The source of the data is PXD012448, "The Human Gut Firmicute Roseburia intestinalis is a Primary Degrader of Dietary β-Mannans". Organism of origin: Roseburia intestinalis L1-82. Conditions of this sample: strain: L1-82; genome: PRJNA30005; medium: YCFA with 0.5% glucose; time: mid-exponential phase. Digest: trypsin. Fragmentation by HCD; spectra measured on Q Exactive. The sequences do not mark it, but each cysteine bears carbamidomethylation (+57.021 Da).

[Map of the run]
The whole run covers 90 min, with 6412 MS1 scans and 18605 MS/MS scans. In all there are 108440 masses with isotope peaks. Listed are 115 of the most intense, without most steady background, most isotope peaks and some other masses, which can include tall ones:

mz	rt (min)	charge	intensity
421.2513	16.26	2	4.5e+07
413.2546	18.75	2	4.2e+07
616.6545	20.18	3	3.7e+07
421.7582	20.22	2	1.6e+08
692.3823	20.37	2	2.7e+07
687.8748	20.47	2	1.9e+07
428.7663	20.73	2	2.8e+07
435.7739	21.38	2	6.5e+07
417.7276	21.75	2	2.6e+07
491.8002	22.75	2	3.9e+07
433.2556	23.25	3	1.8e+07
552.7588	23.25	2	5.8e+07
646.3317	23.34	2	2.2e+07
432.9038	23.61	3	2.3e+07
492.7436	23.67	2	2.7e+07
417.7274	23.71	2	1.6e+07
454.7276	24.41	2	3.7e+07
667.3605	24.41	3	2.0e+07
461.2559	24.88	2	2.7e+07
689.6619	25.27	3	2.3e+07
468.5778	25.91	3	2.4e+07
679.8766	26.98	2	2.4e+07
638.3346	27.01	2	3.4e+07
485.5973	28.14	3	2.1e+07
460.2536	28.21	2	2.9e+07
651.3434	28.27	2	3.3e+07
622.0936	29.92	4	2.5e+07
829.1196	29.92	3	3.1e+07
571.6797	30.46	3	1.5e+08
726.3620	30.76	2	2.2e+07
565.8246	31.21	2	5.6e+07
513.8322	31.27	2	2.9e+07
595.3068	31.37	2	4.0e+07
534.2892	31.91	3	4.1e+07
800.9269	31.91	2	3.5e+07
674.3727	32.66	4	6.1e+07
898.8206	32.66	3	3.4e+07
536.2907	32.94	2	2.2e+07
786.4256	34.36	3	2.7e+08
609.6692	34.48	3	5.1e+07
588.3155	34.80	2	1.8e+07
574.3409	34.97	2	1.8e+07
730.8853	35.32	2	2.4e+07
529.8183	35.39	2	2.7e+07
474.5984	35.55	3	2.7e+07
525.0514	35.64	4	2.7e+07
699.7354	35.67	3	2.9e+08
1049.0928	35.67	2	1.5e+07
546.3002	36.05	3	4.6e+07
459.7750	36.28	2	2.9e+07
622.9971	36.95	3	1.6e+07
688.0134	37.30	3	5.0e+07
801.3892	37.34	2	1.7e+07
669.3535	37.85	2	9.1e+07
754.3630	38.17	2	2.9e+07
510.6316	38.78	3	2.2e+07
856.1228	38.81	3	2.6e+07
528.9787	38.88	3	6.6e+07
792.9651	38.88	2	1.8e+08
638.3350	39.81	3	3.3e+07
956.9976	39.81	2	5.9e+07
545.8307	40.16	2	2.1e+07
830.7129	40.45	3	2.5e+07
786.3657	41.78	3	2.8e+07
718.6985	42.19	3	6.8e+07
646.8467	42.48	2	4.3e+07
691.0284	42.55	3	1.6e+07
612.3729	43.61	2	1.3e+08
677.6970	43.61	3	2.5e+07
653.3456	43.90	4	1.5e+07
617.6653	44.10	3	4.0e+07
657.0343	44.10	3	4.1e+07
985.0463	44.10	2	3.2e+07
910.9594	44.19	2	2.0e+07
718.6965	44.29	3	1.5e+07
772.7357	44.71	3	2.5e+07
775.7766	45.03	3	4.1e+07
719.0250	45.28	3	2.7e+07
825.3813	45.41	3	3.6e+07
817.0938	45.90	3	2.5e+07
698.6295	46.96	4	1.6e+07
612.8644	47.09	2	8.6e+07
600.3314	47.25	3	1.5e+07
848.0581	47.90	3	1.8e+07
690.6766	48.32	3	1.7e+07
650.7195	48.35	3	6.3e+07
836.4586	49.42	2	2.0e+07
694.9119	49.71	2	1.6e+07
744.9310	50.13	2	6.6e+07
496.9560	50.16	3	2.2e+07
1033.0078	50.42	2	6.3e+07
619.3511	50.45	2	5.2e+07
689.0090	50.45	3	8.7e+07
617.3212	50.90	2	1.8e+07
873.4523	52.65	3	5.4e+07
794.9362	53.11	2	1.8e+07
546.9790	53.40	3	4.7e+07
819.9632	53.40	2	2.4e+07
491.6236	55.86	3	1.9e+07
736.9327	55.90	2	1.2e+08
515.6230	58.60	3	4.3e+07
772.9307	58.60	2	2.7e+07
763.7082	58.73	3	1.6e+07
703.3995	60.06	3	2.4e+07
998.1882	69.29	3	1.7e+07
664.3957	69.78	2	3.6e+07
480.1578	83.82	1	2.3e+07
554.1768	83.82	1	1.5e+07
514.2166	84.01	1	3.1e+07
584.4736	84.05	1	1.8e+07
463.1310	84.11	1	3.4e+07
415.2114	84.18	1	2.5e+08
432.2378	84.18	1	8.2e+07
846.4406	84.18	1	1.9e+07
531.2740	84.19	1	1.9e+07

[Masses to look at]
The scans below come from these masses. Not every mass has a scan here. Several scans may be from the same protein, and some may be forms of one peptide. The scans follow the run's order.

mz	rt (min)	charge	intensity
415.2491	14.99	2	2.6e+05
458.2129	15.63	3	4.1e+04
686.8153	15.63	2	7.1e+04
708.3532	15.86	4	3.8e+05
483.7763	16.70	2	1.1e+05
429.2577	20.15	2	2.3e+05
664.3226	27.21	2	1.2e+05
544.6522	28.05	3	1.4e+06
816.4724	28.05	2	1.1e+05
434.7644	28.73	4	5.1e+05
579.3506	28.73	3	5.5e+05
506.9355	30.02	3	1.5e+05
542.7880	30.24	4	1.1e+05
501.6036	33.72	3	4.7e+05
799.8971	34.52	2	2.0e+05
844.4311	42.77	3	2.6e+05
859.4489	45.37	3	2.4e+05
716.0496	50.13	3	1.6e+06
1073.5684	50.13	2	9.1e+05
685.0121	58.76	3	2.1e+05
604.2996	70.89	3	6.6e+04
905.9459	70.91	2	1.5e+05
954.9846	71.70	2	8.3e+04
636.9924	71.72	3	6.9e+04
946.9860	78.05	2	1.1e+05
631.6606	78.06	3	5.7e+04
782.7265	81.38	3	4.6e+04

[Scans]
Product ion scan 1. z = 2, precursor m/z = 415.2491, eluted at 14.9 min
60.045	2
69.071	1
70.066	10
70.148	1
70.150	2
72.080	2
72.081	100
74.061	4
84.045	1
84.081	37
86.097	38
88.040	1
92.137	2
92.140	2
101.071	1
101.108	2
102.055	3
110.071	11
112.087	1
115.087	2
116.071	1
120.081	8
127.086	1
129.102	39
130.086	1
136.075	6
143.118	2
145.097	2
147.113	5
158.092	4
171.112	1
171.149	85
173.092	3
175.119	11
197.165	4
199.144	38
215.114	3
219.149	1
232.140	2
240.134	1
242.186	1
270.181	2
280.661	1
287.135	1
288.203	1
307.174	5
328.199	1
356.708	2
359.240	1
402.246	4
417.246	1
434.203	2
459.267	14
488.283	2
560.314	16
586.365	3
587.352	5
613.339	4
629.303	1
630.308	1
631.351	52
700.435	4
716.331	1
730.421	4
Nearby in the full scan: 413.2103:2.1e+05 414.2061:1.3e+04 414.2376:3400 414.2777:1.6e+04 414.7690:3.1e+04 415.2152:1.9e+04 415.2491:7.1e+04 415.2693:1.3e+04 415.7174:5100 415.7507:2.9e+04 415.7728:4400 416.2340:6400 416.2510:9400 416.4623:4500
Matched peaks:
y1	175.119
y2	232.140
y4	402.246
y5	459.267
y6	560.314
y6(2+)	280.661
y7	631.351
y8	730.421
b2	199.144
b3	270.181
y1-17	158.092
y2-17	215.114
y3-17	328.199
y7-18	613.339
y7-18(2+)	307.174
y8-18(2+)	356.708
a2	171.149
a3	242.186
VA-28 internal	143.118
AT-28 internal	145.097
VA internal	171.112
AT internal	173.092
ATGG internal	287.135
imm. V	72.081
imm. T	74.061
imm. L/I	86.097
imm. R-17	112.087
Sequence: VVATGGLGR
Match confidence: secure, 99%
Protein: Type III pantothenate kinase (coaX, C7G5P8)
Probable second peptide in the scan: KLVEIAR, charge 2, m/z 414.77; its peaks: y3 359.240, y4 488.283, y5 587.352, y6 700.435

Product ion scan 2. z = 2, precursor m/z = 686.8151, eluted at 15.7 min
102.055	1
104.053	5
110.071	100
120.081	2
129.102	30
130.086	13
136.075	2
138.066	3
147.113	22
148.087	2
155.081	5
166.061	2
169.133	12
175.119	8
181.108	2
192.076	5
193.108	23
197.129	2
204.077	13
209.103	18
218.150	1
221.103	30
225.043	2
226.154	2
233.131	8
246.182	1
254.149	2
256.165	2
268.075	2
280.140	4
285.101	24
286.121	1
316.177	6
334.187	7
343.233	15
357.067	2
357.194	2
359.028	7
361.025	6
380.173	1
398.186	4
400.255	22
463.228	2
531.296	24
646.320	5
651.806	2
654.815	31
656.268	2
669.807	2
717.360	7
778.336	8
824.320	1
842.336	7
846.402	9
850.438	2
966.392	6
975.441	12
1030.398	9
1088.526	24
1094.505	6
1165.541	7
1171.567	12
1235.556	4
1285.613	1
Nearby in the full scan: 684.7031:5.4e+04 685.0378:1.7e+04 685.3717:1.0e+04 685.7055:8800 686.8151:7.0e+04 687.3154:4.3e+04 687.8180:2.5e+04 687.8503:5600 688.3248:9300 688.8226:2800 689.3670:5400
Matched peaks:
y1	147.113
y2	246.182
y3	343.233
y4	400.255
y5	531.296
y6	646.320
y7	717.360
y8	846.402
y9	975.441
y10	1088.526
y11	1235.556
b2	285.101
b3	398.186
b5	656.268
b7	842.336
b9	1030.398
y1-18	129.102
y1-17	130.086
y11-64	1171.567
b2-64	221.103
b3-64	334.187
b3-18	380.173
b4-64	463.228
b7-64	778.336
b7-18	824.320
b9-64	966.392
p-64(2+)	654.815
GP internal	155.081
PV-28 internal	169.133
PV internal	197.129
GPV internal	254.149
MGP internal	286.121
imm. E	102.055
imm. M	104.053
imm. H	110.071
Sequence: HM(+15.99)IEEADMGPVK
Match confidence: secure, 99%
Protein: Type III pantothenate kinase (coaX, C7G5P8)

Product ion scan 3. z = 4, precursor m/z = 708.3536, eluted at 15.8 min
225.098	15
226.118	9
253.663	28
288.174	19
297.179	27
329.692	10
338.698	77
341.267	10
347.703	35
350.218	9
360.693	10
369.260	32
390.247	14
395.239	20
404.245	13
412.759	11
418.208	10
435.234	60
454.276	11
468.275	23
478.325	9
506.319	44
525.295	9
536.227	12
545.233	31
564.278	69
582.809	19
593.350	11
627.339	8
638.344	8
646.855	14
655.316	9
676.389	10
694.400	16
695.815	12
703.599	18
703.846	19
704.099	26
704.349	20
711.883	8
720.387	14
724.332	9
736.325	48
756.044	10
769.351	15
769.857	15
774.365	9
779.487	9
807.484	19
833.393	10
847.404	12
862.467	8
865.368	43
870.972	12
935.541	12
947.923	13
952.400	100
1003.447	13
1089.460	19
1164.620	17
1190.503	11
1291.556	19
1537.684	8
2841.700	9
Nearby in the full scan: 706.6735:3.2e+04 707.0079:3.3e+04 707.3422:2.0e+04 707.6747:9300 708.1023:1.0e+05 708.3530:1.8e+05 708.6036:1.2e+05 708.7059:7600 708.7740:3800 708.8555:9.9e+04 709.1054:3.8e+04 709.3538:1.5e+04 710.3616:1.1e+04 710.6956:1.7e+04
Matched peaks:
y3	435.234
y4	564.278
y6	736.325
y7	865.368
y8	952.400
y9	1089.460
y9(2+)	545.233
y10	1190.503
y11	1291.556
y12(2+)	695.815
y13	1537.684
y13(2+)	769.351
y14(2+)	833.393
y16(2+)	947.923
b3	369.260
b4	506.319
b4(2+)	253.663
b5	593.350
b5(2+)	297.179
b6	694.400
b6(2+)	347.703
b7	807.484
b7(2+)	404.245
b8	935.541
b8(2+)	468.275
b9(2+)	525.295
b10	1164.620
b10(2+)	582.809
b11(2+)	646.855
b12(2+)	720.387
b15(2+)	870.972
b20(3+)	756.044
y3-17	418.208
y9-18(2+)	536.227
y17-17(2+)	1003.447
b5-18(2+)	288.174
b6-18	676.389
b6-18(2+)	338.698
b7-18(2+)	395.239
b11-17(2+)	638.344
b12-17(2+)	711.883
b15-17(2+)	862.467
a3	341.267
a4	478.325
a7	779.487
p-18(4+)	703.599
p-17(4+)	703.846
HS internal	225.098
VIH internal	350.218
p-17(4+) iso1	704.099
p-17(4+) iso2	704.349
y13(2+) iso1	769.857
Sequence: RVIHSTLQNDKFVTTHSEGDEPYR via the M+1 peak
Match confidence: probable, 90%
Protein: RNA-binding protein KhpB (khpB, C7GCL1)

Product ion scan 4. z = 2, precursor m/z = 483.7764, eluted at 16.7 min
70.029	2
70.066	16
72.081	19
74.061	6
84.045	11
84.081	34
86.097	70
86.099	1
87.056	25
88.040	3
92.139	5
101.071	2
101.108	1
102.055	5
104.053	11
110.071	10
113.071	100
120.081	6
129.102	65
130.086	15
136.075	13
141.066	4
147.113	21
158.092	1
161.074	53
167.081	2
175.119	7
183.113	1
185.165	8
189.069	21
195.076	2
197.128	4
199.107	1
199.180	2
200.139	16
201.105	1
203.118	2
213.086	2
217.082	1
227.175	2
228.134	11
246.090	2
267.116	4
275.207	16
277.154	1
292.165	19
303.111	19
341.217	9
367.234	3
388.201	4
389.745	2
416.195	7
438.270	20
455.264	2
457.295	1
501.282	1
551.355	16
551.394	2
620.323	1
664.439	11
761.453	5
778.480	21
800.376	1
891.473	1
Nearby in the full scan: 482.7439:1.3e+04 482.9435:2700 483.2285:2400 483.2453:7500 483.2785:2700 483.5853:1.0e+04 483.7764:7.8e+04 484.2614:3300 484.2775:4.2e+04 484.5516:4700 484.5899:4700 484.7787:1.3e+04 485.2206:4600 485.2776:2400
Matched peaks:
y1	147.113
y2	275.207
y3	438.270
y4	551.355
y5	664.439
y6	778.480
y6(2+)	389.745
y7(2+)	455.264
b2	189.069
b3	303.111
b4	416.195
y1-18	129.102
y1-17	130.086
y6-17	761.453
a2	161.074
a4	388.201
LI-28 internal	199.180
NL-28 internal	200.139
LI internal	227.175
NL internal	228.134
MN internal	246.090
IY internal	277.154
YK internal	292.165
NLI internal	341.217
imm. K-17	84.081
imm. L/I	86.097
imm. N	87.056
imm. K	101.108
imm. M	104.053
imm. Y	136.075
Sequence: GMNLIYKK
Match confidence: secure, 99%
Protein: Type III pantothenate kinase (coaX, C7G5P8)

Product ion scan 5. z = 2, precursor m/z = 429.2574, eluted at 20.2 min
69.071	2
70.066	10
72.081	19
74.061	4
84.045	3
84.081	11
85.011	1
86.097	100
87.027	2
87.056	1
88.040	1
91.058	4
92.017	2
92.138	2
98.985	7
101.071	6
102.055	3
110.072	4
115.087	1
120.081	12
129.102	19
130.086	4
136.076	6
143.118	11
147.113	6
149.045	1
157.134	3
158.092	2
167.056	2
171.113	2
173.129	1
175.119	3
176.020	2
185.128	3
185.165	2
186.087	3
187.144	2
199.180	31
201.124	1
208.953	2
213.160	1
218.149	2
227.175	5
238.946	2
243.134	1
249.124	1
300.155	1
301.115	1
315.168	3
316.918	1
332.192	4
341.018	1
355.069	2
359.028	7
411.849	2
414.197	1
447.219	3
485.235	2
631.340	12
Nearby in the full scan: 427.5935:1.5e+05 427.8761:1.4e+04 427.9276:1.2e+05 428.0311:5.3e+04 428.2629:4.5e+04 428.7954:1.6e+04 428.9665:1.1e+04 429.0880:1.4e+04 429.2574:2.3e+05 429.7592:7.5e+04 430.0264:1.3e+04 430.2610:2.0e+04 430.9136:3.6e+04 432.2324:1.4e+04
Matched peaks:
y1	147.113
y2	218.149
y3	332.192
y4	447.219
y6	631.340
b2	227.175
y1-18	129.102
y1-17	130.086
y2-17	201.124
y3-17	315.168
a2	199.180
IA-28 internal	157.134
NA-28 internal	158.092
IA internal	185.128
NA internal	186.087
ALD internal	300.155
DNA internal	301.115
ALDN internal	414.197
imm. K-17	84.081
imm. L/I	86.097
imm. N	87.056
imm. D	88.040
Sequence: LIALDNAK
Match confidence: secure, 99%
Protein: Shikimate kinase (aroK, C7GF23)

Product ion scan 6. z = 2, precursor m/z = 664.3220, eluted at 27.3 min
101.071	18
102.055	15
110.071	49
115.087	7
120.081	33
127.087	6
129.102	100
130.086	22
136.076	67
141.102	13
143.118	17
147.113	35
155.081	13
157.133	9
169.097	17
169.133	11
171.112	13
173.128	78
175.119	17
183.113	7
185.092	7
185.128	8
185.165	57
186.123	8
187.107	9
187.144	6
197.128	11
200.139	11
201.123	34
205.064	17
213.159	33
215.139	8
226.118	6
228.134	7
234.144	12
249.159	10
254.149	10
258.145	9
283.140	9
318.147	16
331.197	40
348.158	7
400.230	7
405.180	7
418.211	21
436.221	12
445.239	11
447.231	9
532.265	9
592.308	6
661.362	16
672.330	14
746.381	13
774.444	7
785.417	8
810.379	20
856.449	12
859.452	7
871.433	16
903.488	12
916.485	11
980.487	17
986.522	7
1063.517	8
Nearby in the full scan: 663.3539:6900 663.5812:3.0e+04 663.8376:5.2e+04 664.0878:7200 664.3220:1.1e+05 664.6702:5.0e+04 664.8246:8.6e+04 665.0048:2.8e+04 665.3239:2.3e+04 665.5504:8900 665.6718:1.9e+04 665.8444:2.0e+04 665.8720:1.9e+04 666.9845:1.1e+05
Matched peaks:
y1	147.113
y2	234.144
y3	331.197
y4	445.239
y5	592.308
y7	810.379
y9	980.487
b2	201.123
b3	348.158
b4	405.180
y1-18	129.102
y1-17	130.086
y7-64	746.381
y9-64	916.485
y10-64	1063.517
b2-18	183.113
a2	173.128
IM(+15.99)G internal	318.147
imm. F	120.081
Sequence: SIM(+15.99)GIM(+15.99)AFNPSK
Match confidence: secure, 99%
Protein: Phosphocarrier, HPr family (ROSINTL182_06140, C7G8B6)

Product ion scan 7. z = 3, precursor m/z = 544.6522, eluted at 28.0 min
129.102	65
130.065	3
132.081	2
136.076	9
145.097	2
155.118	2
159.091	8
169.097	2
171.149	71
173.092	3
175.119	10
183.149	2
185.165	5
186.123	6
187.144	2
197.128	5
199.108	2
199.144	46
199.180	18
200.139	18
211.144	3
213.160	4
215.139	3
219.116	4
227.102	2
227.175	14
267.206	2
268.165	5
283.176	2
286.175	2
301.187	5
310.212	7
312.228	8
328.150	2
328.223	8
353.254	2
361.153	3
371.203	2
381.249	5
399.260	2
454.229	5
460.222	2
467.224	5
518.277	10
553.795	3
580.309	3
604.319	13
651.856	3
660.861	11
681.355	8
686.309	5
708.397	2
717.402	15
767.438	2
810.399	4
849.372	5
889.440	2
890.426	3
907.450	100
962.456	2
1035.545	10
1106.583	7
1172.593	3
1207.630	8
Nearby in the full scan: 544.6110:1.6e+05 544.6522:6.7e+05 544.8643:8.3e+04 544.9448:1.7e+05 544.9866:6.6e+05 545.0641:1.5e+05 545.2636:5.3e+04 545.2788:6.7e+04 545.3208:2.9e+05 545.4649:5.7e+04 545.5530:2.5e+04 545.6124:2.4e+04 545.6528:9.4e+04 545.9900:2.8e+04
Matched peaks:
y1	175.119
y3	467.224
y4	580.309
y5	681.355
y6	810.399
y7	907.450
y7(2+)	454.229
y8	1035.545
y8(2+)	518.277
y9	1106.583
y9(2+)	553.795
y10	1207.630
y10(2+)	604.319
y11(2+)	660.861
y12(2+)	717.402
b2	199.144
b3	312.228
y7-18	889.440
y7-17	890.426
y11-18(2+)	651.856
y12-18(2+)	708.397
a2	171.149
TA-28 internal	145.097
TA internal	173.092
VL-28 internal	185.165
LT-28 internal	187.144
LT-18 internal	197.128
PE-28 internal	199.108
LL-28 internal	199.180
AK internal	200.139
VL internal	213.160
LT internal	215.139
PE internal	227.102
LL internal	227.175
LTA-18 internal	268.165
TAK-18 internal	283.176
LTA internal	286.175
TAK internal	301.187
LLT-18 internal	310.212
PET internal	328.150
LLT internal	328.223
LLTA internal	399.260
imm. Y	136.076
Sequence: VVLLTAKPETIYER
Match confidence: secure, 99%
Protein: Shikimate kinase (aroK, C7GF23)
Probable second peptide in the scan: NVM(+15.99)VPLLYGEEHSK, charge 3, m/z 544.61; its peaks: b3 361.153, y3 371.203, b4 460.222, y6 686.309, y7 849.372, y8 962.456, y10 1172.593

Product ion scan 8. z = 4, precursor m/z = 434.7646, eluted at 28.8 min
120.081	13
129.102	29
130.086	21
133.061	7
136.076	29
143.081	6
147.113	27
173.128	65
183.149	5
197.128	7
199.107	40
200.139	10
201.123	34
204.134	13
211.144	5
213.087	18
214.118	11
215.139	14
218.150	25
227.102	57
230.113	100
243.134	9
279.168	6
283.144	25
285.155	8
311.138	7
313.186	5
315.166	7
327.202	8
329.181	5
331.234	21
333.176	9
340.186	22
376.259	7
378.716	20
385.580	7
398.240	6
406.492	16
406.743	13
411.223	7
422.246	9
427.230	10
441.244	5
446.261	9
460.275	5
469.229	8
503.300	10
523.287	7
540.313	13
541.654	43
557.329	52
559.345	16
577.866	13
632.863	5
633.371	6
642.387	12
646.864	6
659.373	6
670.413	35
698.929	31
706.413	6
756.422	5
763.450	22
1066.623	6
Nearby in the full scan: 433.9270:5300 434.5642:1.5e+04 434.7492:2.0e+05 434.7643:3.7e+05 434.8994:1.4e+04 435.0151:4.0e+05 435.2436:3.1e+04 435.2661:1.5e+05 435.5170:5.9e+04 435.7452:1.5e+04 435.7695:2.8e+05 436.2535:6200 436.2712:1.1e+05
Matched peaks:
y1	147.113
y2	218.150
y3	331.234
y10(2+)	577.866
y10(3+)	385.580
y11(2+)	642.387
y12(2+)	698.929
y13(2+)	763.450
y14(3+)	541.654
y14(4+)	406.492
b2	211.144
b3	340.186
b8(3+)	327.202
b11(2+)	646.864
y1-18	129.102
y1-17	130.086
y2-18	200.139
y2-17	201.123
a2	183.149
PEIE internal	469.229
y14(4+) iso1	406.743
Sequence: LPEIEIRKPESILAK
Match confidence: secure, 99%
Protein: Type III pantothenate kinase (coaX, C7G5P8)

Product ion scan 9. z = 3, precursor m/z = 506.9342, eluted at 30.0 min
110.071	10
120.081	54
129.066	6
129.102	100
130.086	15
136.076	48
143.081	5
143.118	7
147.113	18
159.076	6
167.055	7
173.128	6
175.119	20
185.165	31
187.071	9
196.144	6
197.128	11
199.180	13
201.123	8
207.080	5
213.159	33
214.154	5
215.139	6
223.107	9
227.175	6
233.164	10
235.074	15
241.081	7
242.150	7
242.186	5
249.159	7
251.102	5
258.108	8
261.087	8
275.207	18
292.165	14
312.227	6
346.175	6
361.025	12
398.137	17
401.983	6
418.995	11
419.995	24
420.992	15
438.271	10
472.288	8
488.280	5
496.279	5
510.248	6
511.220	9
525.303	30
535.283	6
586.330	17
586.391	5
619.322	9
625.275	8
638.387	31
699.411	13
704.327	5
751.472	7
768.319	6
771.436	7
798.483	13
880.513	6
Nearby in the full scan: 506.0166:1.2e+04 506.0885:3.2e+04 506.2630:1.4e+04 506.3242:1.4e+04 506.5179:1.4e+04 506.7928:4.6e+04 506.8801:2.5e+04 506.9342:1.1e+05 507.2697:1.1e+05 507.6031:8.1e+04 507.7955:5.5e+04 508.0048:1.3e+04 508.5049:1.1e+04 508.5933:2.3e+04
Matched peaks:
y1	147.113
y2	275.207
y3	438.271
y4	525.303
y5	638.387
y6	751.472
y7	880.513
b2	235.074
b3	398.137
b4	511.220
b6	768.319
y1-18	129.102
y1-17	130.086
y8-17(2+)	496.279
b6-64	704.327
a2	207.080
imm. Y	136.076
Sequence: M(+15.99)SYIQEIISYKK
Match confidence: secure, 99%
Protein: Shikimate kinase (aroK, C7GF23)

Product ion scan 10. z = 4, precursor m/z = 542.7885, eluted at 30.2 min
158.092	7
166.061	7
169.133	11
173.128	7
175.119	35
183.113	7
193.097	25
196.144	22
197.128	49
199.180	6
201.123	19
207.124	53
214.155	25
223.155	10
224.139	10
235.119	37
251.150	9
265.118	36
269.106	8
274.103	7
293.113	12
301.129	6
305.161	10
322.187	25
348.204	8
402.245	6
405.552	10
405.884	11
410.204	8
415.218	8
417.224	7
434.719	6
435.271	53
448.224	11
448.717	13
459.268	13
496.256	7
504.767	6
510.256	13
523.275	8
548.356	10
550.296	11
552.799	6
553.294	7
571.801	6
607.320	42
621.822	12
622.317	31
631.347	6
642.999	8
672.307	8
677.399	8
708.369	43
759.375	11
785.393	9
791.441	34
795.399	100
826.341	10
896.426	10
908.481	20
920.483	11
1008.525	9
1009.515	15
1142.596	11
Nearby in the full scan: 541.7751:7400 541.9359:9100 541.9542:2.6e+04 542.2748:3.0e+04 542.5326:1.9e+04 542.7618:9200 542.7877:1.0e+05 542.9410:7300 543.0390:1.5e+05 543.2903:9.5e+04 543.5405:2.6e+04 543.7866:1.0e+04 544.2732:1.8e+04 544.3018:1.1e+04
Matched peaks:
y1	175.119
y4	402.245
y5	459.268
y7	631.347
b2	269.106
b7	826.341
y1-17	158.092
b15-18(2+)	795.399
Sequence: HMIEEADMGPVKVVATGGLGR via the M+1 peak
Match confidence: outside chance, 30%
Protein: Type III pantothenate kinase (coaX, C7G5P8), if the peptide is right

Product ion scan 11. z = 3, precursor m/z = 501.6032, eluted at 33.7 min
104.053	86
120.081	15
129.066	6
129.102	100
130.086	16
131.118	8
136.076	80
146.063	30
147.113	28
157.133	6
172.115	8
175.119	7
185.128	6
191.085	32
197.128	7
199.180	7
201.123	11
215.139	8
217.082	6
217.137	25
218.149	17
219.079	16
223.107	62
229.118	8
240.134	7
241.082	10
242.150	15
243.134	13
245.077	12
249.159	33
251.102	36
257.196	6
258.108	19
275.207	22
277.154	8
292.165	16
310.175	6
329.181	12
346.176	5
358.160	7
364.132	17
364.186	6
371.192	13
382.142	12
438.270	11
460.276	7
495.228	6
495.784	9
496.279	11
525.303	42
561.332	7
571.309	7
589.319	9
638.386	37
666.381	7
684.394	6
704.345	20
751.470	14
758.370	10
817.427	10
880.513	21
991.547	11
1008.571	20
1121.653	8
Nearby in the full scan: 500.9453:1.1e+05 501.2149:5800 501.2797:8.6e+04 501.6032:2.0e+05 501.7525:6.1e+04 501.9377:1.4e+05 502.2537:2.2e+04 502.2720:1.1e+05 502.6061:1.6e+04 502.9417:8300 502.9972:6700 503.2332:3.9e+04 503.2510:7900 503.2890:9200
Relative to scan 9, the neutral mass is about 15.99 Da lighter. Shared peaks include that scan's y1, y2, y3, y4, y5, y6 and y7. Shifted by that mass: scan 9's b2 to 219.079, b3 to 382.142, b4 to 495.228.
Matched peaks:
y1	147.113
y2	275.207
y3	438.270
y4	525.303
y5	638.386
y6	751.470
y7	880.513
y8	1008.571
y9	1121.653
y9(2+)	561.332
b2	219.079
b3	382.142
b4	495.228
y1-18	129.102
y1-17	130.086
y2-18	257.196
y8-17	991.547
y8-18(2+)	495.784
y8-17(2+)	496.279
b3-18	364.132
a2	191.085
IS internal	201.123
EI-28 internal	215.139
SY-28 internal	223.107
IQ internal	242.150
EI internal	243.134
YI-28 internal	249.159
SY internal	251.102
QE internal	258.108
YI internal	277.154
YK internal	292.165
SYI-18 internal	346.176
SYI internal	364.186
IQE internal	371.192
imm. M	104.053
imm. Y	136.076
Sequence: MSYIQEIISYKK
Match confidence: secure, 99%
Protein: Shikimate kinase (aroK, C7GF23)

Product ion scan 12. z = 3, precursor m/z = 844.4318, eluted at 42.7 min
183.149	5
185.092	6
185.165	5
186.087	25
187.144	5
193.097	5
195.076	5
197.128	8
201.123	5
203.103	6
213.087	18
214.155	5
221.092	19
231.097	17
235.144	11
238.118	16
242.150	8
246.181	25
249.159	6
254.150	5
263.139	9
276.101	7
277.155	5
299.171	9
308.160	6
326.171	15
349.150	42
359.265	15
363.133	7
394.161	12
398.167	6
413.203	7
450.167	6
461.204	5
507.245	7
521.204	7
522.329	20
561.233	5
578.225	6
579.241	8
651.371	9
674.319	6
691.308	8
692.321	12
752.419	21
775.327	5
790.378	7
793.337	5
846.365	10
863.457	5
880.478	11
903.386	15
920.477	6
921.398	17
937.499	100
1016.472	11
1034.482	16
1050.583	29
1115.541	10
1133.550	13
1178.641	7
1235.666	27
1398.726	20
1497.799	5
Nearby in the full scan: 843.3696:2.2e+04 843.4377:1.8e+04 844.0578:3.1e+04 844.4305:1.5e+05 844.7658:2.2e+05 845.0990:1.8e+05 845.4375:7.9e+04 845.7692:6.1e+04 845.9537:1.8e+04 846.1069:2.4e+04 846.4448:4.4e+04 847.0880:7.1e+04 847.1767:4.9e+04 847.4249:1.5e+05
Matched peaks:
y2	246.181
y3	359.265
y4	522.329
y5	651.371
y6	752.419
y7	880.478
y8	937.499
y9	1050.583
y10	1178.641
y11	1235.666
y12	1398.726
y13	1497.799
b2	231.097
b7	793.337
b9	921.398
b10	1034.482
b11	1133.550
y7-17	863.457
y8-17	920.477
b2-18	213.087
b3-18	326.171
b4-18	413.203
b7-18	775.327
b8-18	846.365
b9-18	903.386
b10-18	1016.472
b11-18	1115.541
a2	203.103
GQ internal	186.087
YG-28 internal	193.097
IS internal	201.123
QI-28 internal	214.155
YG internal	221.092
VY-28 internal	235.144
QI internal	242.150
YI-28 internal	249.159
VY internal	263.139
M(+15.99)Q internal	276.101
YI internal	277.155
GQI internal	299.171
YGQ internal	349.150
SM(+15.99)Q internal	363.133
TEY internal	394.161
SSM(+15.99)Q internal	450.167
TEYI internal	507.245
Sequence: ETISSM(+15.99)QAGLVYGQIGQTEYIVK
Match confidence: secure, 99%
Protein: Type III pantothenate kinase (coaX, C7G5P8)

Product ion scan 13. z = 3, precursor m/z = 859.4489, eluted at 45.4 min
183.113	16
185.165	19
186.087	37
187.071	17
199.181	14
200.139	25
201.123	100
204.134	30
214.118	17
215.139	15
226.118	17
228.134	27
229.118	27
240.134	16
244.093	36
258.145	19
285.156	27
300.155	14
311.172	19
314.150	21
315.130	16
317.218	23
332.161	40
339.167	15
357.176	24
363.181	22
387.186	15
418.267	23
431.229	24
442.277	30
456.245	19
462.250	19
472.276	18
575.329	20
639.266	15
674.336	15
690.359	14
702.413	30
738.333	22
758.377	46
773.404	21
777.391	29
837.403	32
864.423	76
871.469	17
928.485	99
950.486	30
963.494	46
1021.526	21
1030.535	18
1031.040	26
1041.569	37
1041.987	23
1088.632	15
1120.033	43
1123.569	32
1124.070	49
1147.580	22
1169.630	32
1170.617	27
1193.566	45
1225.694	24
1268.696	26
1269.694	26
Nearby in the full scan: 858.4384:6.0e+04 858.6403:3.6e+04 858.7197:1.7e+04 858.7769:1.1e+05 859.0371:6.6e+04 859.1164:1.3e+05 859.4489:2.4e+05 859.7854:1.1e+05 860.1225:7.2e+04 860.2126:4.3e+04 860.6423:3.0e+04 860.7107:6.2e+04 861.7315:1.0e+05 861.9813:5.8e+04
Matched peaks: no assignments
Sequence: not identified

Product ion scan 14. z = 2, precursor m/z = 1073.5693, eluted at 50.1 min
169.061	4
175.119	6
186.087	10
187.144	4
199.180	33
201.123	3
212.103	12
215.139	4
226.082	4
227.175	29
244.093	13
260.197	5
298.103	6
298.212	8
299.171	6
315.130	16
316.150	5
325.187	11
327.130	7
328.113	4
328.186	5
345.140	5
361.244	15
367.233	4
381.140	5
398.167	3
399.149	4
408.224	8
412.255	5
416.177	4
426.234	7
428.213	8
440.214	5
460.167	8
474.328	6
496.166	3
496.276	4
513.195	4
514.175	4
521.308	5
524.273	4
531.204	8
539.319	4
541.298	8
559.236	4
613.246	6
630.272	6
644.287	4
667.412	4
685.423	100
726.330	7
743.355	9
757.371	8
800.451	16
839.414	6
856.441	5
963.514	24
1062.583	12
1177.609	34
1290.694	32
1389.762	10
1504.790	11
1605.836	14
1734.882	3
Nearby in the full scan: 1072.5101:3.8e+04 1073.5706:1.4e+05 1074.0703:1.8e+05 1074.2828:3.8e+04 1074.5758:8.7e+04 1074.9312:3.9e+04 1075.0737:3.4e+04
Matched peaks:
y2	260.197
y3	361.244
y4	474.328
y6	685.423
y7	800.451
y8	963.514
y9	1062.583
y10	1177.609
y11	1290.694
y12	1389.762
y13	1504.790
y14	1605.836
y15	1734.882
b2	227.175
b3	298.212
b4	412.255
b5	541.298
b7	757.371
b8	856.441
y6-18	667.412
b5-17	524.273
b8-17	839.414
a2	199.180
AN internal	186.087
LT-28 internal	187.144
PN internal	212.103
LT internal	215.139
NE-18 internal	226.082
NE internal	244.093
IAN internal	299.171
ANE internal	315.130
TDV internal	316.150
PNL internal	325.187
DPN internal	327.130
DVI internal	328.186
NET internal	345.140
ANET internal	416.177
PNLT internal	426.234
IANE internal	428.213
DPNL internal	440.214
NETD internal	460.167
PNLTL internal	539.319
Sequence: IIANETDVIDVYDPNLTLK
Match confidence: secure, 99%
Protein: Type III pantothenate kinase (coaX, C7G5P8)

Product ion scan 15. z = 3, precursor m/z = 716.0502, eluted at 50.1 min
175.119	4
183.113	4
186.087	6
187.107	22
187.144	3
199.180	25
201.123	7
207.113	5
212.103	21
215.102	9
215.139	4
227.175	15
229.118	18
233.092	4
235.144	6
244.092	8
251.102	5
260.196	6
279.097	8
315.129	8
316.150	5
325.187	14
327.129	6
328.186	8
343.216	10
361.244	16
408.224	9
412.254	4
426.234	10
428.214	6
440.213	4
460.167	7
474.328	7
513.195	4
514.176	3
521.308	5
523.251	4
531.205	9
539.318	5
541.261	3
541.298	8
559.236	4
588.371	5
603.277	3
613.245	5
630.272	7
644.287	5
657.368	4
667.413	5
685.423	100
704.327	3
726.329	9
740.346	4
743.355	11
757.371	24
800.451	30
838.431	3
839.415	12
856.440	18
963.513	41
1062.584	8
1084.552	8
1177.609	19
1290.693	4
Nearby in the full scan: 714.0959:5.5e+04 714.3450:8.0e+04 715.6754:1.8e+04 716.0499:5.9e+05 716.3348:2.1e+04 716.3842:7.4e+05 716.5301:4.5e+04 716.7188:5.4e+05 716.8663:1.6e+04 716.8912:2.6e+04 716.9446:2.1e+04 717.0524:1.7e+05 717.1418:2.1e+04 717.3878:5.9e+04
The same neutral mass as scan 14, in a different charge state and at about the same time. Shared peaks include scan 14's y3, y4, y6, y7, y8, y9, y10 and y11.
Matched peaks:
y2	260.196
y3	361.244
y4	474.328
y5	588.371
y6	685.423
y6(2+)	343.216
y7	800.451
y8	963.513
y9	1062.584
y10	1177.609
y11	1290.693
b2	227.175
b4	412.254
b5	541.298
b7	757.371
b8	856.440
b10	1084.552
y6-18	667.413
b7-17	740.346
b8-18	838.431
b8-17	839.415
a2	199.180
AN internal	186.087
DV-28 internal	187.107
LT-28 internal	187.144
ID-28 internal	201.123
PN internal	212.103
DV internal	215.102
LT internal	215.139
ID internal	229.118
NE internal	244.092
YD-28 internal	251.102
YD internal	279.097
ANE internal	315.129
TDV internal	316.150
PNL internal	325.187
DPN internal	327.129
DVI internal	328.186
PNLT internal	426.234
IANE internal	428.214
DPNL internal	440.213
NETD internal	460.167
PNLTL internal	539.318
Sequence: IIANETDVIDVYDPNLTLK
Match confidence: secure, 99%
Protein: Type III pantothenate kinase (coaX, C7G5P8)

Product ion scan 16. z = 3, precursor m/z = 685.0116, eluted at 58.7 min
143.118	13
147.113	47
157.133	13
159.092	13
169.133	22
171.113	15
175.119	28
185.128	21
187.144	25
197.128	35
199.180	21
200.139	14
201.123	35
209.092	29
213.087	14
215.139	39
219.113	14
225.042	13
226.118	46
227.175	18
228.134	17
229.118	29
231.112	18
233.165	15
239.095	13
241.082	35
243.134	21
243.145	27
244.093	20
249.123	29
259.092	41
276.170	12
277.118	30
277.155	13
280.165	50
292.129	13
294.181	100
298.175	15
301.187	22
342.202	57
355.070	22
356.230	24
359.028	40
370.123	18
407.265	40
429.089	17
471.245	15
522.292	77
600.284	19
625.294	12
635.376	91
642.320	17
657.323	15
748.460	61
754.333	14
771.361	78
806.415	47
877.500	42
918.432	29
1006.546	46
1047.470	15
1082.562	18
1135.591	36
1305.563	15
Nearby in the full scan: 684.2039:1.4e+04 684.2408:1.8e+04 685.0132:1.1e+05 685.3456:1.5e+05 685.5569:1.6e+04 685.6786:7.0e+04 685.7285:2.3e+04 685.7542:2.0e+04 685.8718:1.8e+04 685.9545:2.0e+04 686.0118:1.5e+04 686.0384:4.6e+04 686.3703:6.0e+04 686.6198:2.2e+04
Matched peaks:
y1	147.113
y2	294.181
y3	407.265
y4	522.292
y5	635.376
y6	748.460
y7	877.500
y8	1006.546
y9	1135.591
b2	243.145
b3	356.230
b6	642.320
b7	771.361
b8	918.432
b9	1047.470
b11	1305.563
y2-18	276.170
y2-17	277.155
b2-17	226.118
b6-17	625.294
b7-17	754.333
LG-28 internal	143.118
LG internal	171.113
IL-28 internal	199.180
LD-28 internal	201.123
EI-28 internal	215.139
IL internal	227.175
LD internal	229.118
EE-18 internal	241.082
EI internal	243.134
NE internal	244.093
EF-28 internal	249.123
EE internal	259.092
EF internal	277.118
ILD internal	342.202
EILD internal	471.245
Sequence: NKLGDNEFEEEILDIFK
Match confidence: secure, 99%
Protein: Shikimate kinase (aroK, C7GF23)

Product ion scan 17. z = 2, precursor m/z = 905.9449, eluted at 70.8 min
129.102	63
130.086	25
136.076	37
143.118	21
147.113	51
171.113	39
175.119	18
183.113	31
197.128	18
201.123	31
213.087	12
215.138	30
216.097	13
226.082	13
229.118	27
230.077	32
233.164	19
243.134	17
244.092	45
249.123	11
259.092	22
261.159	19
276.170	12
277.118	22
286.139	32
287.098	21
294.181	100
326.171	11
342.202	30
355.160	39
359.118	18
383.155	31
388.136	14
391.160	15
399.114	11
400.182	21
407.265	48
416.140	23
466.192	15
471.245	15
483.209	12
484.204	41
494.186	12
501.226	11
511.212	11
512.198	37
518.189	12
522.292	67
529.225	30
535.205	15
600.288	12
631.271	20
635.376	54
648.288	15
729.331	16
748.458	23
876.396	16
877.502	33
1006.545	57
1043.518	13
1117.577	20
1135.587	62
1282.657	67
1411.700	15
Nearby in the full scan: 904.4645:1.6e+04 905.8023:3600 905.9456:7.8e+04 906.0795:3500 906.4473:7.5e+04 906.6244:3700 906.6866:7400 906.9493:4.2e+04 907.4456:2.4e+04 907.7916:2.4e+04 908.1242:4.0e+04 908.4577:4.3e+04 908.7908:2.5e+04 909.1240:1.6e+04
Against scan 16, this peptide measures about 242.14 Da lighter. Recurring here: that scan's y2, y3, y4, y5, y6, y7, y8 and y9. Moved by the same mass: scan 16's b6 to 400.182 (b4 here), b7 to 529.225 (b5 here).
Matched peaks:
y1	147.113
y2	294.181
y3	407.265
y4	522.292
y5	635.376
y6	748.458
y7	877.502
y8	1006.545
y9	1135.587
y10	1282.657
y11	1411.700
b2	171.113
b3	286.139
b4	400.182
b5	529.225
y1-18	129.102
y1-17	130.086
y2-18	276.170
y9-18	1117.577
b4-17	383.155
b5-18	511.212
b5-17	512.198
a2	143.118
a5	501.226
LD-28 internal	201.123
EI-28 internal	215.138
NE-28 internal	216.097
NE-18 internal	226.082
LD internal	229.118
DN internal	230.077
IF-28 internal	233.164
EI internal	243.134
NE internal	244.092
EF-28 internal	249.123
EE internal	259.092
IF internal	261.159
EF internal	277.118
GDN internal	287.098
ILD internal	342.202
DNE internal	359.118
EEE internal	388.136
NEF internal	391.160
GDNE internal	416.140
EILD internal	471.245
EFEE internal	535.205
Sequence: LGDNEFEEEILDIFK
Match confidence: secure, 99%
Protein: Shikimate kinase (aroK, C7GF23)

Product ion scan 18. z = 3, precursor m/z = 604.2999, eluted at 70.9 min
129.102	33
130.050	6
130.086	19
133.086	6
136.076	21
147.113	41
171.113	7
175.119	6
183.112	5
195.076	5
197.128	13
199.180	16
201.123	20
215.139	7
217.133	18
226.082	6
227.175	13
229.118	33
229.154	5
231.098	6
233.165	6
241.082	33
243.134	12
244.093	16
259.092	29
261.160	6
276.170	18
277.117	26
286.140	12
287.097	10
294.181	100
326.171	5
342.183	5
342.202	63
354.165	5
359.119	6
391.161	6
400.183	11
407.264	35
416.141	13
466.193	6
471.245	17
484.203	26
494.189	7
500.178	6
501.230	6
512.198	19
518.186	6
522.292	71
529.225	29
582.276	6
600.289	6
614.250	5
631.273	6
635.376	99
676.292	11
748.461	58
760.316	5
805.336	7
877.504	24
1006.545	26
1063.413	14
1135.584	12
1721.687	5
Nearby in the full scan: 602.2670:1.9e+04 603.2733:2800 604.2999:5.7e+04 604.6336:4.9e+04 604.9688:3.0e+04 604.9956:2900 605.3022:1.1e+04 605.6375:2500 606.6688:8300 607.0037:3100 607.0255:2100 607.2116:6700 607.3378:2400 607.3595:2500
The same neutral mass as scan 17, at another charge and at about the same time. Recurring here: scan 17's y2, y3, y4, y5, y6, y7, y8 and y9.
Matched peaks:
y1	147.113
y2	294.181
y3	407.264
y4	522.292
y5	635.376
y6	748.461
y7	877.504
y8	1006.545
y9	1135.584
b2	171.113
b3	286.140
b4	400.183
b5	529.225
b6	676.292
b7	805.336
b9	1063.413
y1-18	129.102
y1-17	130.086
y2-18	276.170
b5-17	512.198
a5	501.230
IL-28 internal	199.180
LD-28 internal	201.123
EI-28 internal	215.139
NE-18 internal	226.082
IL internal	227.175
LD internal	229.118
EE-28 internal	231.098
IF-28 internal	233.165
EE-18 internal	241.082
EI internal	243.134
NE internal	244.093
EE internal	259.092
IF internal	261.160
EF internal	277.117
GDN internal	287.097
ILD internal	342.202
DNE internal	359.119
NEF internal	391.161
GDNE internal	416.141
EILD internal	471.245
Sequence: LGDNEFEEEILDIFK
Match confidence: secure, 99%
Protein: Shikimate kinase (aroK, C7GF23)

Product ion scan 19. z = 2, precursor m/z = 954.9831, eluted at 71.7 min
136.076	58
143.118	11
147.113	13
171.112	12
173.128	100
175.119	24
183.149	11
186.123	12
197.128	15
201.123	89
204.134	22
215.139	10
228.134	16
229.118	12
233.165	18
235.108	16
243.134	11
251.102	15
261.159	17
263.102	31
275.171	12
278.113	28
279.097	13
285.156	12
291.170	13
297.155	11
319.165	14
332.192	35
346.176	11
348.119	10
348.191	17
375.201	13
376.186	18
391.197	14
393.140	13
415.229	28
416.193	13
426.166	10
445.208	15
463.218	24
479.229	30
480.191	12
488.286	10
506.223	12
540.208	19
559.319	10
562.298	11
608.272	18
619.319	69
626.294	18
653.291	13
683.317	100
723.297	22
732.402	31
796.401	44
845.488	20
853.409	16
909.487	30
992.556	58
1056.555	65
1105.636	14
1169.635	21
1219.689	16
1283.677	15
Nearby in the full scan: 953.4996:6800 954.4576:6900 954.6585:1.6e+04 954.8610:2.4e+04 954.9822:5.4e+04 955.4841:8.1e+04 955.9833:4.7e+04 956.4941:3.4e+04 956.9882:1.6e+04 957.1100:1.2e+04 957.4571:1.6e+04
Matched peaks:
y1	147.113
y2	204.134
y3	275.171
y4	332.192
y5	479.229
y7	683.317
y8	796.401
y9	909.487
y10	1056.555
y11	1169.635
b2	201.123
b3	348.191
b4	463.218
b7	853.409
b11	1283.677
y2-18	186.123
y5-64	415.229
y6-64	562.298
y7-64	619.319
y8-64	732.402
y9-64	845.488
y10-64	992.556
y11-64	1105.636
y12-64	1219.689
b4-18	445.208
b5-18	608.272
b6-17	723.297
a2	173.128
IG-28 internal	143.118
IG internal	171.112
NI internal	228.134
LF-28 internal	233.165
FD-28 internal	235.108
DY-28 internal	251.102
LF internal	261.159
FD internal	263.102
YN internal	278.113
DY internal	279.097
NIF internal	375.201
LFD internal	376.186
YNI internal	391.197
DYN internal	393.140
FDY internal	426.166
NIFL internal	488.286
DYNI internal	506.223
FDYN internal	540.208
imm. Y	136.076
Sequence: SLFDYNIFLIGFM(+15.99)GAGK
Match confidence: secure, 99%
Protein: Shikimate kinase (aroK, C7GF23)

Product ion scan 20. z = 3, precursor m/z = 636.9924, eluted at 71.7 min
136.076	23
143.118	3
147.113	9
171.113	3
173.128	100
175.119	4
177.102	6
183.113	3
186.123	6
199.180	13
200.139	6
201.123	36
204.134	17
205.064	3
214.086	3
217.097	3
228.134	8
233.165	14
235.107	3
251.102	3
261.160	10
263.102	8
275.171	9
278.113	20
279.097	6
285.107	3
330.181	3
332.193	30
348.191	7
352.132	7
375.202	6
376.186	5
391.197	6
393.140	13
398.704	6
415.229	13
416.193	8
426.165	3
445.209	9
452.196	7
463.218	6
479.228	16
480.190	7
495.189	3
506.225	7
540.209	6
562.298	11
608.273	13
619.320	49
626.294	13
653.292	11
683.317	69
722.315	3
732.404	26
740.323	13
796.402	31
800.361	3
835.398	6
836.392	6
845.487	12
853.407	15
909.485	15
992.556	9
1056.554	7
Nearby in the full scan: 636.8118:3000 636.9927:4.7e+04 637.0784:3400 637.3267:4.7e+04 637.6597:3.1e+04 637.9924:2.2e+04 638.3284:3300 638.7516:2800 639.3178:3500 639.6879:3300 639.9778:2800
The same neutral mass as scan 19, in a different charge state and at about the same time. The peaks in common include that scan's y2, y3, y4, y5, y7, y8, y9 and y10.
Matched peaks:
y1	147.113
y2	204.134
y3	275.171
y4	332.193
y5	479.228
y7	683.317
y8	796.402
y8(2+)	398.704
y9	909.485
y10	1056.554
b2	201.123
b3	348.191
b4	463.218
b6	740.323
b7	853.407
y2-18	186.123
y5-64	415.229
y6-64	562.298
y7-64	619.320
y8-64	732.404
y9-64	845.487
y10-64	992.556
b2-18	183.113
b3-18	330.181
b4-18	445.209
b5-18	608.273
b6-18	722.315
b7-18	835.398
a2	173.128
IG-28 internal	143.118
IG internal	171.113
NI-28 internal	200.139
M(+15.99)G internal	205.064
NI internal	228.134
LF-28 internal	233.165
FD-28 internal	235.107
DY-28 internal	251.102
LF internal	261.160
FD internal	263.102
YN internal	278.113
DY internal	279.097
GFM(+15.99) internal	352.132
NIF internal	375.202
LFD internal	376.186
YNI internal	391.197
DYN internal	393.140
FDY internal	426.165
DYNI internal	506.225
FDYN internal	540.209
imm. Y	136.076
Sequence: SLFDYNIFLIGFM(+15.99)GAGK
Match confidence: secure, 99%
Protein: Shikimate kinase (aroK, C7GF23)

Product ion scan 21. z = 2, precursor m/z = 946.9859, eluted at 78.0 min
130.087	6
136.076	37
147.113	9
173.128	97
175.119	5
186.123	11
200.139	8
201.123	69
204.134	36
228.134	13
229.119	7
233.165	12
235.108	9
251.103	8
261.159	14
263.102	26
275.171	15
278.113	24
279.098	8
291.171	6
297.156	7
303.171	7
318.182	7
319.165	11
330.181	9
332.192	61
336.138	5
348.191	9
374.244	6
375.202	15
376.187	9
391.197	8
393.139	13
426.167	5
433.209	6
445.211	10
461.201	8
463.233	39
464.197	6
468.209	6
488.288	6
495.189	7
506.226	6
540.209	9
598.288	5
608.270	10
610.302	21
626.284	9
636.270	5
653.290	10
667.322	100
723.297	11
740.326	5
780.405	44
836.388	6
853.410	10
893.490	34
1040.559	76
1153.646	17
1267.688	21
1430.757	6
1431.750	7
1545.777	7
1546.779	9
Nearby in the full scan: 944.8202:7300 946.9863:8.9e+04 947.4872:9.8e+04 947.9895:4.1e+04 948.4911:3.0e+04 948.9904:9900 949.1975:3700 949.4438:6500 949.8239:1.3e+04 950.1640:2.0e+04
Against scan 19, the neutral mass is about 15.99 Da lighter. The peaks in common include scan 19's b2, b3, b7, y1, y2, y3 and y4. Shifted by that mass: that scan's y5 to 463.233, y7 to 667.322, y8 to 780.405, y9 to 893.490, y10 to 1040.559.
Matched peaks:
y1	147.113
y2	204.134
y3	275.171
y4	332.192
y5	463.233
y6	610.302
y7	667.322
y8	780.405
y9	893.490
y10	1040.559
y11	1153.646
y12	1267.688
y14	1545.777
b2	201.123
b3	348.191
b5	626.284
b6	740.326
b7	853.410
y1-17	130.087
y2-18	186.123
b3-18	330.181
b4-18	445.211
b5-18	608.270
b6-17	723.297
b7-17	836.388
a2	173.128
a5	598.288
NI-28 internal	200.139
NI internal	228.134
LF-28 internal	233.165
FD-28 internal	235.108
DY-28 internal	251.103
LF internal	261.159
FD internal	263.102
YN internal	278.113
DY internal	279.098
IGF internal	318.182
GFM internal	336.138
IFL internal	374.244
NIF internal	375.202
LFD internal	376.187
YNI internal	391.197
DYN internal	393.139
FDY internal	426.167
NIFL internal	488.288
DYNI internal	506.226
FDYN internal	540.209
imm. Y	136.076
y14 iso1	1546.779
Sequence: SLFDYNIFLIGFMGAGK
Match confidence: secure, 99%
Protein: Shikimate kinase (aroK, C7GF23)

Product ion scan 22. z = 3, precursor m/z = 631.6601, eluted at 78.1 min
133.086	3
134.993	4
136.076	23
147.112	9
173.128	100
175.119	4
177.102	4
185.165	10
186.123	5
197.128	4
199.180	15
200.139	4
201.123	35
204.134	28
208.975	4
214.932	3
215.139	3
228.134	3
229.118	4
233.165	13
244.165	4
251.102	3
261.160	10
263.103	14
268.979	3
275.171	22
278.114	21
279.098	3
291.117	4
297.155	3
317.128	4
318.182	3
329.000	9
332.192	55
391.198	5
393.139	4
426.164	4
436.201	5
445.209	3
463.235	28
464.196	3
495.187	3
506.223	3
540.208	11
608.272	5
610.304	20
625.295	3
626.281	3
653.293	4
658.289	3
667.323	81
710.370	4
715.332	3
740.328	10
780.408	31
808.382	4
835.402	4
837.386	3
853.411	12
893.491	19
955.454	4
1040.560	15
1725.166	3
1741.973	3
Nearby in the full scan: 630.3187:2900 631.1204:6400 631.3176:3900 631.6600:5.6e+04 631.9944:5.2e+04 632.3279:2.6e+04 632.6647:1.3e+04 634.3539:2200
Same neutral mass as scan 21, at another charge and at about the same time. Shared peaks include that scan's y3, y4, y5, y6, y7, y8, y9 and y10.
Matched peaks:
y1	147.112
y2	204.134
y3	275.171
y4	332.192
y5	463.235
y6	610.304
y7	667.323
y8	780.408
y9	893.491
y10	1040.560
b2	201.123
b5	626.281
b6	740.328
b7	853.411
y2-18	186.123
b4-18	445.209
b5-18	608.272
b7-18	835.402
a2	173.128
NI-28 internal	200.139
NI internal	228.134
LF-28 internal	233.165
DY-28 internal	251.102
LF internal	261.160
FD internal	263.103
YN internal	278.114
DY internal	279.098
MGAG internal	317.128
IGF internal	318.182
YNI internal	391.198
DYN internal	393.139
FDY internal	426.164
DYNI internal	506.223
FDYN internal	540.208
imm. Y	136.076
Sequence: SLFDYNIFLIGFMGAGK
Match confidence: secure, 99%
Protein: Shikimate kinase (aroK, C7GF23)

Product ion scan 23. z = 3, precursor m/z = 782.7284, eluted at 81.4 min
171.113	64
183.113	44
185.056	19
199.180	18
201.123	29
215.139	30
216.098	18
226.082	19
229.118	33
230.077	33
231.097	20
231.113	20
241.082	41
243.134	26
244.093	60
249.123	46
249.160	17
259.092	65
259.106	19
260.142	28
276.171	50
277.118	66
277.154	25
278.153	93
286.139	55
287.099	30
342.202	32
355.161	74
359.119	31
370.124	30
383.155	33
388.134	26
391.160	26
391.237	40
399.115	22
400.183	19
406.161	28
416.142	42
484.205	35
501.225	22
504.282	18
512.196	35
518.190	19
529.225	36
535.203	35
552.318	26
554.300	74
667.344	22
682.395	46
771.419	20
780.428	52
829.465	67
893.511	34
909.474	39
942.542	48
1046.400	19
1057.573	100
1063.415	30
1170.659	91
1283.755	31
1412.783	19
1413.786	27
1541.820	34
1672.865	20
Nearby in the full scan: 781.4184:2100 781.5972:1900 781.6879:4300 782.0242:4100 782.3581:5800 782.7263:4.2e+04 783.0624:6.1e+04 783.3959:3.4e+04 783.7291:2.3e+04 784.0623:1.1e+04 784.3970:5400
Against scan 18, this peptide measures about 535.29 Da heavier. Recurring here: scan 18's b2, b3, b4, b5 and b9. Shifted by that mass: scan 18's y1 to 682.395 (y5 here), y2 to 829.465 (y6 here), y3 to 942.542 (y7 here), y4 to 1057.573 (y8 here), y5 to 1170.659 (y9 here).
Matched peaks:
y2	278.153
y3	391.237
y4	554.300
y5	682.395
y6	829.465
y7	942.542
y8	1057.573
y9	1170.659
y11	1412.783
y12	1541.820
y12(2+)	771.419
y14(2+)	909.474
b2	171.113
b3	286.139
b4	400.183
b5	529.225
b9	1063.415
y2-18	260.142
b4-17	383.155
b5-17	512.196
b9-17	1046.400
LD-28 internal	201.123
EI-28 internal	215.139
NE-28 internal	216.098
NE-18 internal	226.082
LD internal	229.118
DN internal	230.077
EE-28 internal	231.097
EE-18 internal	241.082
EI internal	243.134
NE internal	244.093
EF-28 internal	249.123
YI-28 internal	249.160
EE internal	259.092
EF-18 internal	259.106
FK internal	276.171
EF internal	277.118
YI internal	277.154
GDN internal	287.099
ILD internal	342.202
DNE internal	359.119
EEE-18 internal	370.124
EEE internal	388.134
NEF internal	391.160
EFE internal	406.161
GDNE internal	416.142
DIFK internal	504.282
EFEE internal	535.203
IFKY internal	552.318
y11 iso1	1413.786
Sequence: LGDNEFEEEILDIFKYIMK
Match confidence: secure, 99%
Protein: Shikimate kinase (aroK, C7GF23)

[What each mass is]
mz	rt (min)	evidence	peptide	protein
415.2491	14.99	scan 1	VVATGGLGR	coaX
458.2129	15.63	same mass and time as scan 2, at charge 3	HM(+15.99)IEEADMGPVK	coaX
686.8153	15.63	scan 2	HM(+15.99)IEEADMGPVK	coaX
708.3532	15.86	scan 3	RVIHSTLQNDKFVTTHSEGDEPYR via the M+1 peak	khpB
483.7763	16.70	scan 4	GMNLIYKK	coaX
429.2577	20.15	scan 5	LIALDNAK	aroK
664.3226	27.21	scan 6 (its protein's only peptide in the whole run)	SIM(+15.99)GIM(+15.99)AFNPSK	Phosphocarrier, HPr family (C7G8B6) (rests on one peptide)
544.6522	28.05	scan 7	VVLLTAKPETIYER	aroK
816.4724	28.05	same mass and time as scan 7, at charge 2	VVLLTAKPETIYER	aroK
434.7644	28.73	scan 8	LPEIEIRKPESILAK	coaX
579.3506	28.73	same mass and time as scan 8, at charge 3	LPEIEIRKPESILAK	coaX
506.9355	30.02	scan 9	M(+15.99)SYIQEIISYKK	aroK
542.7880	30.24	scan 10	HMIEEADMGPVKVVATGGLGR via the M+1 peak (only a guess)	coaX, if the peptide is right
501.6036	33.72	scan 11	MSYIQEIISYKK	aroK
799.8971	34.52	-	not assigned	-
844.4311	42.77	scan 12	ETISSM(+15.99)QAGLVYGQIGQTEYIVK	coaX
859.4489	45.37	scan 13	not assigned	-
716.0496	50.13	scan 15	IIANETDVIDVYDPNLTLK	coaX
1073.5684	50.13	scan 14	IIANETDVIDVYDPNLTLK	coaX
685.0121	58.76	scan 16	NKLGDNEFEEEILDIFK	aroK
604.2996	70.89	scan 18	LGDNEFEEEILDIFK	aroK
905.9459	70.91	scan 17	LGDNEFEEEILDIFK	aroK
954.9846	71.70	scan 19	SLFDYNIFLIGFM(+15.99)GAGK	aroK
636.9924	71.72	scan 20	SLFDYNIFLIGFM(+15.99)GAGK	aroK
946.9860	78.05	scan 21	SLFDYNIFLIGFMGAGK	aroK
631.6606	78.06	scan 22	SLFDYNIFLIGFMGAGK	aroK
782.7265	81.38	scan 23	LGDNEFEEEILDIFKYIMK	aroK

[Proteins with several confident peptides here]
- Scans 1, 2, 4, 8, 12, 14 and 15: 6 peptides of Type III pantothenate kinase (coaX, C7G5P8). These scans cover residues 168-253 of its 263 residues. Scan 10 may belong here too.
- Scans 5, 7, 9, 11, 16, 17, 18, 19, 20, 21, 22 and 23: 7 peptides of Shikimate kinase (aroK, C7GF23). These scans cover residues 26-37, 58-78, 87-103, 186-199 and 255-262 of its 266 residues.